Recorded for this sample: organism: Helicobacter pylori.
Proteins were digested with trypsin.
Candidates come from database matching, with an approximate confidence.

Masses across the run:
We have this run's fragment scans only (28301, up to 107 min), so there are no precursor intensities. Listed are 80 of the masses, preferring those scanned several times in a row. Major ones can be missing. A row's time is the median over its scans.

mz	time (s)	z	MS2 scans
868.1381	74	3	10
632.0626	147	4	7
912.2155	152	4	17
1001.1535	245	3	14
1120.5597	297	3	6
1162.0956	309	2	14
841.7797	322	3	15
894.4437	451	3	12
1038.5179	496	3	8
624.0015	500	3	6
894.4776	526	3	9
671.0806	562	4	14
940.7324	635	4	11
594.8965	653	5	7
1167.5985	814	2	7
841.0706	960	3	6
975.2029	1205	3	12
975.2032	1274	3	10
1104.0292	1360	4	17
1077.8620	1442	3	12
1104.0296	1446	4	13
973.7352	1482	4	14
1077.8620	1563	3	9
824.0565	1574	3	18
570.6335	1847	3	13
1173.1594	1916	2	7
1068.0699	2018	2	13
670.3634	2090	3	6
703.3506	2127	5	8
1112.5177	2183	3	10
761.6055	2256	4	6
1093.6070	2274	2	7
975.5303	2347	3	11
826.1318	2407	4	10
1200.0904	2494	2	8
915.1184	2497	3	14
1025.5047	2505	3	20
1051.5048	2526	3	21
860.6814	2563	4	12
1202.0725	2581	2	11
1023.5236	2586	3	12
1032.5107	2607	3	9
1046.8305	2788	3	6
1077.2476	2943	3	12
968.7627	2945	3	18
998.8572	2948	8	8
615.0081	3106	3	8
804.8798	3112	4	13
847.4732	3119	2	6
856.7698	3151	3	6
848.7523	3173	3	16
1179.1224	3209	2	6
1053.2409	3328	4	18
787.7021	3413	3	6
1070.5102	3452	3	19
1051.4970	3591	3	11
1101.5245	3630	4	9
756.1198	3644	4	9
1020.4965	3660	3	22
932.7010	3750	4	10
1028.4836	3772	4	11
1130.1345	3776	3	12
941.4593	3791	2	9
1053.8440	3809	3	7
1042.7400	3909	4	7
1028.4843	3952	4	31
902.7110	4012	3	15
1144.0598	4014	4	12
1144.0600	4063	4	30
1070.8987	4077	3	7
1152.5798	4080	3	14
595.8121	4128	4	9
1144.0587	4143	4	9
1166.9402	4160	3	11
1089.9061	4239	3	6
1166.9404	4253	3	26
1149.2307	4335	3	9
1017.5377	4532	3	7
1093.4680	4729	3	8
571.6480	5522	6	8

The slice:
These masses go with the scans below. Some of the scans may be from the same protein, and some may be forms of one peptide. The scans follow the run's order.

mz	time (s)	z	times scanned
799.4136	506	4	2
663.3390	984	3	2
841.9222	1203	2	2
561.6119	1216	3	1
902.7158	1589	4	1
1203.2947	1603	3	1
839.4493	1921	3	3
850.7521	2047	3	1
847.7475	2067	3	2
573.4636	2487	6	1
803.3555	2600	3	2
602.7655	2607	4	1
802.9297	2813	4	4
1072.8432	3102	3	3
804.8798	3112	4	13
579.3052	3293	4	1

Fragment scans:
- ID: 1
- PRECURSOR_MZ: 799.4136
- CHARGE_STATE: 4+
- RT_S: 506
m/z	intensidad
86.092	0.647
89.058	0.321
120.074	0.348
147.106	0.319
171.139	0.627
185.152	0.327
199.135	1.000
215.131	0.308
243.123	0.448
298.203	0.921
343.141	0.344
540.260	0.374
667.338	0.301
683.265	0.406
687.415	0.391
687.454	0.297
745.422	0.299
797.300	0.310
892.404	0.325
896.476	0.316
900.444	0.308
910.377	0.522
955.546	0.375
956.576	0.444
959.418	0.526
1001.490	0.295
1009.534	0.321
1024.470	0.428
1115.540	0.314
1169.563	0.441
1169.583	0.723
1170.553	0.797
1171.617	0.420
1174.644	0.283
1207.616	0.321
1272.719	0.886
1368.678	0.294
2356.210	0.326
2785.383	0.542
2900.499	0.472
Ion assignments:
y5	667.34
b8	896.48
y7	959.42
y9	1169.56
Best candidate: ILEPAKEN(deam)EQGFLEAQIIPIEYLEYDK as its M+1 isotope (15%); else ILEPAKENEQGFLEAQIIPIEYLEYDK as its M+2 isotope (10%)
Source protein: Lon protease (lon, A0A6F8EKQ1), if the peptide is right

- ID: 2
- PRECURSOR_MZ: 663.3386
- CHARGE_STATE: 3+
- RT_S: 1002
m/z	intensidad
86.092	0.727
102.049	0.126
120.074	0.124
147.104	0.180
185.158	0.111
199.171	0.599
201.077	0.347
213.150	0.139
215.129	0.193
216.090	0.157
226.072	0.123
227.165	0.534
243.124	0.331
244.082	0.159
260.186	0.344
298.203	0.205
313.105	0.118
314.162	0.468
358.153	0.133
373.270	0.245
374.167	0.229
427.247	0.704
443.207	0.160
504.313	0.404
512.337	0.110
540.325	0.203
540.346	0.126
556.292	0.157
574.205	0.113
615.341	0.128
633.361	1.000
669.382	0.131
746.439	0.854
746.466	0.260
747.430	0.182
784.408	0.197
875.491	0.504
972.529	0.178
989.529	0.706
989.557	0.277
Ion assignments:
b4	427.25
y4	504.31
b5	540.35
y5-H2O	615.34
y5	633.36
b6	669.38
y6	746.44
b7	784.41
y7	875.49
y8	989.53
Best candidate: ILAEIEDSQNEIEMLLK (99%)
Source protein: Uncharacterized protein (AA977_06795, A0A1A9HDQ3)

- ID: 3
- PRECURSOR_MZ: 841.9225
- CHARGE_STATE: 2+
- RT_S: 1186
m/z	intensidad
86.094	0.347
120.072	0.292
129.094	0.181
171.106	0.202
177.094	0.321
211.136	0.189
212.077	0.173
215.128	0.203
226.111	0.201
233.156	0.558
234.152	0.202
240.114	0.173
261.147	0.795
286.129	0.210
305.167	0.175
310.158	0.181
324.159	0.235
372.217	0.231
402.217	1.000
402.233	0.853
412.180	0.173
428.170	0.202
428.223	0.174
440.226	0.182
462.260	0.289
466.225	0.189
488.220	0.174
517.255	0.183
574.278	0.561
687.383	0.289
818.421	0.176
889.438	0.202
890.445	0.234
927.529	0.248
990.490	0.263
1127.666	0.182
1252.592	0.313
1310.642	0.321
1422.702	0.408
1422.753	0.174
Ion assignments:
L/I immonium	86.09
y4	402.23
y5	517.26
y6	574.28
y8	818.42
y9	889.44
y10	990.49
y12	1252.59
y14	1422.70
Best candidate: FLIGDFTAMIGDPTGK (99%)
Source protein: Tyrosine--tRNA ligase (tyrS, P56417)

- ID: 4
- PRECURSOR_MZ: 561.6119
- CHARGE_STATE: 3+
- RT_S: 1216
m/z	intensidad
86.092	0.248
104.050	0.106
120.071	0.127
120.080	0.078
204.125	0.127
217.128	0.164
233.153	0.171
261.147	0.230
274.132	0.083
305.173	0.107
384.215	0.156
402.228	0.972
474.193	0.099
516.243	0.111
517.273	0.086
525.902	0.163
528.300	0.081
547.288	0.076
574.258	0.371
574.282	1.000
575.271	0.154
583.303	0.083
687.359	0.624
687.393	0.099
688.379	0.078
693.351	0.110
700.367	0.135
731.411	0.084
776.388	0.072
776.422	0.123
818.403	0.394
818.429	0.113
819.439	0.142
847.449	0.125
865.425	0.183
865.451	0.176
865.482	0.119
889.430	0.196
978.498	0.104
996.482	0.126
The same neutral mass as scan 3, at another charge. The peaks in common include scan 3's y4, y6, y8 and y9.
Ion assignments:
M immonium	104.05
F immonium	120.08
y3	305.17
y4-H2O	384.22
y4	402.23
y6	574.28
y7	687.36
b6	693.35
b7-H2O	776.39
y8	818.40
b8-H2O	847.45
b8	865.45
y9	889.43
b9	996.48
Best candidate: FLIGDFTAMIGDPTGK (90%)
Source protein: Tyrosine--tRNA ligase (tyrS, P56417)

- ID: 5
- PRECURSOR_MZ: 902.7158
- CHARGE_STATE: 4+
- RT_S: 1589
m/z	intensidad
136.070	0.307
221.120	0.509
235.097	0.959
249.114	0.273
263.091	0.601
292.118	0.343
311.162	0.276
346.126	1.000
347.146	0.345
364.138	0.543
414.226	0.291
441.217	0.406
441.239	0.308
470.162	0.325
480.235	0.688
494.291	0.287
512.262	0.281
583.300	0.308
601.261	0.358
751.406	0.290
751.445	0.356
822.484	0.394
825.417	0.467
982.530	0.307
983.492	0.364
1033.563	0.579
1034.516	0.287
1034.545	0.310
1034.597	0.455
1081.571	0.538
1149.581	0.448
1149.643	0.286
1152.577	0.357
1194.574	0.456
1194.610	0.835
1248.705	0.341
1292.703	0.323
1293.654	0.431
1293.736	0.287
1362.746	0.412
Ion assignments:
y4	494.29
y7	751.45
y8	822.48
y10	1081.57
y13	1362.75
Best candidate: AEIMDLLSPIGDVYQAGTLSGNPLAVC(cam)AGLSALYK (60%)
Source protein: a variant or close relative of Glutamate-1-semialdehyde 2,1-aminomutase (hemL, Q9ZMD0), if the peptide is right

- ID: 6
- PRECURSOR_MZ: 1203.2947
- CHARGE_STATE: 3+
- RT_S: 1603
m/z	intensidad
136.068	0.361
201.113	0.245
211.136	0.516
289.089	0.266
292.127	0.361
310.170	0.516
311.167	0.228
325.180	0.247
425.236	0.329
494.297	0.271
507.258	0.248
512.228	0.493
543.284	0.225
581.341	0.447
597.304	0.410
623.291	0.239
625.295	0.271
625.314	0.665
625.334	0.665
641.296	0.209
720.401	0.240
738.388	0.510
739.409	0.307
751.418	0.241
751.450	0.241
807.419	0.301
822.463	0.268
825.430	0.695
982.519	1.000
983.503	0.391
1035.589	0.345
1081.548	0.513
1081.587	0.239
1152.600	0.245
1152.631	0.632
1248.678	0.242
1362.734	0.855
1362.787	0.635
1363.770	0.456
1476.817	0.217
Ion assignments:
y2	310.17
y4	494.30
y5	581.34
y7	751.45
y8	822.46
y9	982.52
y10	1081.59
y11	1152.60
y12-NH3	1248.68
y13	1362.73
y14	1476.82
Best candidate: AEIMDLLSPIGDVYQAGTLSGNPLAVC(cam)AGLSALYK (90%)
Source protein: a variant or close relative of Glutamate-1-semialdehyde 2,1-aminomutase (hemL, Q9ZMD0)

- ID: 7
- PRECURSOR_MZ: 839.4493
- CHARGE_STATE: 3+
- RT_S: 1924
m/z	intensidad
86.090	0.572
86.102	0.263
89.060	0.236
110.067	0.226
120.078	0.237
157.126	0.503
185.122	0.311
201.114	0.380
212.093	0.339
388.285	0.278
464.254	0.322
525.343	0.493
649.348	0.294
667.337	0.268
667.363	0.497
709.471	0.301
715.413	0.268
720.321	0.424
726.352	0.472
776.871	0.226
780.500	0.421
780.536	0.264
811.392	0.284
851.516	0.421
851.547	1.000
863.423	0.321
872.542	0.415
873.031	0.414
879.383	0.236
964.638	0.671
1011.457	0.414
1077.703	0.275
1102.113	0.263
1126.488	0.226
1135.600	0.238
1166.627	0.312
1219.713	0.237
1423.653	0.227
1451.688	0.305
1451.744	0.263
Ion assignments:
y3	388.29
y4	525.34
y6	709.47
b13^2	720.32
b14^2	776.87
y7	780.50
y8	851.55
y16^2	872.54
y9	964.64
y10	1077.70
y20^2	1102.11
y21^2	1166.63
Best candidate: ALEDNDDPNRIADLIAAALHLKK (90%)
Source protein: Lon protease (lon, A0A6F8EKQ1)

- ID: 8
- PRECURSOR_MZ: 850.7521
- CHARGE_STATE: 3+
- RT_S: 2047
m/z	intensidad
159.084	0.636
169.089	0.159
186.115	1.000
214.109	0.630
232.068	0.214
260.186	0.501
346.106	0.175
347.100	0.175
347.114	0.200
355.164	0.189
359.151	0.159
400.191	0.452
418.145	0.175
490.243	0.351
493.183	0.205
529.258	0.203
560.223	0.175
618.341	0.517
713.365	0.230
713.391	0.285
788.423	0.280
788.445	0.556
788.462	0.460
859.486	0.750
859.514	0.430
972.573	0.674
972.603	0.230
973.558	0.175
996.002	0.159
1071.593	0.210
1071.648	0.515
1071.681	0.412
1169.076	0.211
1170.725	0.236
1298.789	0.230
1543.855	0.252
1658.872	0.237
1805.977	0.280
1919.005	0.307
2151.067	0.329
Ion assignments:
int(WC(cam))	347.11
b3	400.19
y4	490.24
int(C(cam)ANF)	493.18
b4	560.22
y5	618.34
y7	788.45
y8	859.49
y9	972.57
y19^2	996.00
y10	1071.65
y21^2	1169.08
y11	1170.73
y12	1298.79
y15	1543.86
y16	1658.87
y17	1805.98
y20	2151.07
Best candidate: NVWC(cam)ANFN(deam)GGMQVVLAGIKDDLK (90%)
Source protein: Malonyl CoA-acyl carrier protein transacylase (fenF, A0AAD1DAT6)

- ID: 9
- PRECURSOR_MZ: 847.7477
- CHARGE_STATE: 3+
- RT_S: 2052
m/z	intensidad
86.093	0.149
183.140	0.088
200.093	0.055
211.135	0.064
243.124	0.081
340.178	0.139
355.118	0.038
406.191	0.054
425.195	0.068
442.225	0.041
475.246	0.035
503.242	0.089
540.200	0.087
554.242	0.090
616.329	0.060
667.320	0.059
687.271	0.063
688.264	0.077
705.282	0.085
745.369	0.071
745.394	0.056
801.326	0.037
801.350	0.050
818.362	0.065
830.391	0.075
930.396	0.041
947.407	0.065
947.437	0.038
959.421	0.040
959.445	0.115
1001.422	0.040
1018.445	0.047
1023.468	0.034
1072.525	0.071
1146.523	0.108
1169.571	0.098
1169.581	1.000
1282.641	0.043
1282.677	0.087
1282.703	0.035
Ion assignments:
b3-H2O	355.12
y3	425.20
int(LEAQ)	442.23
b5-H2O	540.20
y4	554.24
int(PIEYL)	616.33
y5	667.32
b6-H2O	687.27
b6-NH3	688.26
b6	705.28
int(PIEYLE)	745.37
b7-NH3	801.35
b7	818.36
y6	830.39
b8-NH3	930.40
b8	947.41
y7	959.45
b9-NH3	1001.42
b9	1018.45
y8	1072.53
b10	1146.52
y9	1169.57
y10	1282.64
Best candidate: ENEQGFLEAQIIPIEYLEYDK (99%)
Source protein: Lon protease (lon, A0A6F8EKQ1)

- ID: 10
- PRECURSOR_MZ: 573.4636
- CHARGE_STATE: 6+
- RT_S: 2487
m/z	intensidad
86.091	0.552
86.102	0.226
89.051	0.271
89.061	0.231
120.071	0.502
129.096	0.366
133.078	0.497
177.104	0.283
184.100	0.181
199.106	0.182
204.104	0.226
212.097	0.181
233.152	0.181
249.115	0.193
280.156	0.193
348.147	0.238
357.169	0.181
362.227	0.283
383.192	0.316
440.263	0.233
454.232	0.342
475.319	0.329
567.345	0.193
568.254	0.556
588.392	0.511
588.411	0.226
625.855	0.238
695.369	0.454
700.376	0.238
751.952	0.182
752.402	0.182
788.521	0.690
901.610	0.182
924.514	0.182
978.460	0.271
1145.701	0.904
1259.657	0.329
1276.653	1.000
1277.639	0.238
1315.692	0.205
Ion assignments: none made
Best candidate: unassigned

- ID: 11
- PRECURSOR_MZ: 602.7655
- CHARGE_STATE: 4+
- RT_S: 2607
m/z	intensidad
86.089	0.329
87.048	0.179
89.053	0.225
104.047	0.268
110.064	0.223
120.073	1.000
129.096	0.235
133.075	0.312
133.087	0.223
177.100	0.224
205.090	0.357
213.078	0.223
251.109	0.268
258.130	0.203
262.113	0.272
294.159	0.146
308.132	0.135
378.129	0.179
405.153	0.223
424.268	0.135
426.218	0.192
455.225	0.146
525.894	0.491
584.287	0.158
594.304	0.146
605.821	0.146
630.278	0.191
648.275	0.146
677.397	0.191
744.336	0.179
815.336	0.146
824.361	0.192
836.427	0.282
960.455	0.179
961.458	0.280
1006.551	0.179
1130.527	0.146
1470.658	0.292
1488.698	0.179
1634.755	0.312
Ion assignments:
b4-H2O	405.15
y13^2	744.34
y8	960.46
y10	1130.53
y13-NH3	1470.66
y14	1634.76
Best candidate: GSMFGFFFNENAVHDFDDALK (60%)
Source protein: a variant or close relative of Glutamate-1-semialdehyde 2,1-aminomutase (hemL, Q9ZMD0), if the peptide is right

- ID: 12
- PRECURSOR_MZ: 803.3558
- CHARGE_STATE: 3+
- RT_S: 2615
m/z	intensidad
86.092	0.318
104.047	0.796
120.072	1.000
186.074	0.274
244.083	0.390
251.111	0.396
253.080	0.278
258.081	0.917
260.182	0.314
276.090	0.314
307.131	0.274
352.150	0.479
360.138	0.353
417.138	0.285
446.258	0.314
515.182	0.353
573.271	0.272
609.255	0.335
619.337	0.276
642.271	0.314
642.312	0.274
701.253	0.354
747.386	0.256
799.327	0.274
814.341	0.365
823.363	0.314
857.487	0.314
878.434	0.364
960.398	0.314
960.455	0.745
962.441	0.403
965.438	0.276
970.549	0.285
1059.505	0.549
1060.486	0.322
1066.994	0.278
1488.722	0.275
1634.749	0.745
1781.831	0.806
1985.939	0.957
Ion assignments:
y4	446.26
b6-H2O	609.26
y8	960.46
y9	1059.51
y18^2	1066.99
y14	1634.75
y15	1781.83
y17	1985.94
Best candidate: GSMFGFFFNENAVHDFDDALK (90%)
Source protein: a variant or close relative of Glutamate-1-semialdehyde 2,1-aminomutase (hemL, Q9ZMD0)

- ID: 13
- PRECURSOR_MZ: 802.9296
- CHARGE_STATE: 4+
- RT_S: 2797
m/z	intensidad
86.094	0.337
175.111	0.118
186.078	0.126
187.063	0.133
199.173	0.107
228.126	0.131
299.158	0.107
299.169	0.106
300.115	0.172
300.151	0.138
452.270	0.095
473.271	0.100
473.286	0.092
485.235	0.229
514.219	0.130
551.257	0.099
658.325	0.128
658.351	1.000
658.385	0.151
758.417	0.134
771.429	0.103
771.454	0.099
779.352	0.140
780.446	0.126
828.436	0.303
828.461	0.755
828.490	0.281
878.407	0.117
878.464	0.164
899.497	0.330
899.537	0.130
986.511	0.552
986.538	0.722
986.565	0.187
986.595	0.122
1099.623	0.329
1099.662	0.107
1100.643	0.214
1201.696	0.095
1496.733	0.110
Ion assignments: none made
Best candidate: no reliable match

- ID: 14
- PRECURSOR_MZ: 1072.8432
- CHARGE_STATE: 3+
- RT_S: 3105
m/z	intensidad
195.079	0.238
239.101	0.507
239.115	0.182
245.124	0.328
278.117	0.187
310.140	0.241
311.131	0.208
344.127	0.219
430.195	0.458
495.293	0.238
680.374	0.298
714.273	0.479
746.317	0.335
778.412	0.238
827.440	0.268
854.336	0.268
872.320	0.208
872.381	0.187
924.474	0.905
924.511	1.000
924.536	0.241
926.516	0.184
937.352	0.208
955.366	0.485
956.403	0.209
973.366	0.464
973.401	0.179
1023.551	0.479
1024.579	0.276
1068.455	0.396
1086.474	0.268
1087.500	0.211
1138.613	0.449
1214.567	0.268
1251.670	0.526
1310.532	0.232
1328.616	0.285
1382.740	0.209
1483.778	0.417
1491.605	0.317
Ion assignments:
b2	239.12
int(NY)	278.12
y4	495.29
y6	680.37
b7	714.27
b14^2	746.32
y7	827.44
b9-H2O	854.34
y8	924.51
b10-H2O	955.37
b10	973.40
y9	1023.55
b11-H2O	1068.46
b11	1086.47
y11	1251.67
y12	1382.74
y13	1483.78
b14	1491.61
Best candidate: THADSSDSATLQNYIETMLDVPFGQYGKK (90%)
Source protein: Lon protease (lon, A0A6F8EKQ1)

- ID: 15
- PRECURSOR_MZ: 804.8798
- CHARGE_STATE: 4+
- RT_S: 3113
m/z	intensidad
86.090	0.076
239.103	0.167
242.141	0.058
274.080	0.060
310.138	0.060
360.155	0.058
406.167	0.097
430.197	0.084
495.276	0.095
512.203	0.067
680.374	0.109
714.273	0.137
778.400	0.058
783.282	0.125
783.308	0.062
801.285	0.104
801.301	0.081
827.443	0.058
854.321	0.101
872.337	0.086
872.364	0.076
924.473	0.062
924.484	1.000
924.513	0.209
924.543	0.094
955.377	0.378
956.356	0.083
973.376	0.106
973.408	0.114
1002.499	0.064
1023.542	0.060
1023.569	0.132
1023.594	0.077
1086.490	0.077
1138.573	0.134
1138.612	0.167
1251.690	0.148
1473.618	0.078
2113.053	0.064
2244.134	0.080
The same neutral mass as scan 14, in a different charge state and at about the same time. The peaks in common include scan 14's b7, b11, y6, y7, y9 and y11.
Ion assignments:
b5	512.20
y6	680.37
b7	714.27
b8-H2O	783.28
b8	801.30
y7	827.44
b9-H2O	854.32
b9	872.34
y8	924.48
b10-H2O	955.38
b10	973.38
y9	1023.57
b11	1086.49
y10	1138.57
y11	1251.69
b14-H2O	1473.62
y18-H2O	2113.05
y19	2244.13
Best candidate: THADSSDSATLQNYIETMLDVPFGQYGKK (90%)
Source protein: Lon protease (lon, A0A6F8EKQ1)

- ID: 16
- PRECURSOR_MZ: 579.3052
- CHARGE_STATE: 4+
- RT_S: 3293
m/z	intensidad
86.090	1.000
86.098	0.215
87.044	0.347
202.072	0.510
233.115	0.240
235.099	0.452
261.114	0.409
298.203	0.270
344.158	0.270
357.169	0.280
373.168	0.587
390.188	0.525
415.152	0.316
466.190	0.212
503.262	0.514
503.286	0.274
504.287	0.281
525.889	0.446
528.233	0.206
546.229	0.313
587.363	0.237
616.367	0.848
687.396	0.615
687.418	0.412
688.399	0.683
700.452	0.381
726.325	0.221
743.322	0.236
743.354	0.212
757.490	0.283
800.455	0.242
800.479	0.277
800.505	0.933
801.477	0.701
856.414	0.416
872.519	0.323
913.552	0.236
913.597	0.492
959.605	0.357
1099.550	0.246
Ion assignments:
L/I immonium	86.10
y3-NH3	373.17
y4	503.29
b5-NH3	546.23
y5	616.37
y6	687.40
b7-H2O	743.32
y7	800.48
b8-H2O	856.41
Best candidate: SNTPYPTLLNDNALLALLQDK (60%)
Source protein: Menaquinone biosynthesis decarboxylase (HK440_05885, A0AAE7AT75), if the peptide is right

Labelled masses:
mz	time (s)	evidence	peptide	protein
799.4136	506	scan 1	ILEPAKEN(deam)EQGFLEAQIIPIEYLEYDK as its M+1 isotope (only a guess)	lon, if the peptide is right
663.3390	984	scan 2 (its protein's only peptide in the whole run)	ILAEIEDSQNEIEMLLK	Uncharacterized protein (A0A1A9HDQ3) (rests on one peptide)
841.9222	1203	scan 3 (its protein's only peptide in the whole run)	FLIGDFTAMIGDPTGK	tyrS (rests on one peptide)
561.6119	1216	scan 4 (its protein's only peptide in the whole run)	FLIGDFTAMIGDPTGK	tyrS (rests on one peptide)
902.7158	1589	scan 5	AEIMDLLSPIGDVYQAGTLSGNPLAVC(cam)AGLSALYK (uncertain)	a variant or close relative of hemL, if the peptide is right
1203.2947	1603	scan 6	AEIMDLLSPIGDVYQAGTLSGNPLAVC(cam)AGLSALYK	a variant or close relative of hemL
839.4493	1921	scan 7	ALEDNDDPNRIADLIAAALHLKK	lon
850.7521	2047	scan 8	NVWC(cam)ANFN(deam)GGMQVVLAGIKDDLK	fenF
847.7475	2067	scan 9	ENEQGFLEAQIIPIEYLEYDK	lon
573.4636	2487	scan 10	unknown	-
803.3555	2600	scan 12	GSMFGFFFNENAVHDFDDALK	a variant or close relative of hemL
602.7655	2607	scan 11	GSMFGFFFNENAVHDFDDALK (uncertain)	a variant or close relative of hemL, if the peptide is right
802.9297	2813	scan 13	unknown	-
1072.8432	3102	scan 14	THADSSDSATLQNYIETMLDVPFGQYGKK	lon
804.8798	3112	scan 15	THADSSDSATLQNYIETMLDVPFGQYGKK	lon
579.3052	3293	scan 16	SNTPYPTLLNDNALLALLQDK (uncertain)	Menaquinone biosynthesis decarboxylase (A0AAE7AT75), if the peptide is right

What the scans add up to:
- Scans 6 and 12: 2 peptides of Glutamate-1-semialdehyde 2,1-aminomutase (hemL, Q9ZMD0) or of its close relatives. Scans 5 and 11 may belong here too.
- Scans 7, 9, 14 and 15: 3 peptides of Lon protease (lon, A0A6F8EKQ1). These scans cover residues 102-122, 153-175 and 281-309 of its 834 residues. Scan 1 may belong here too.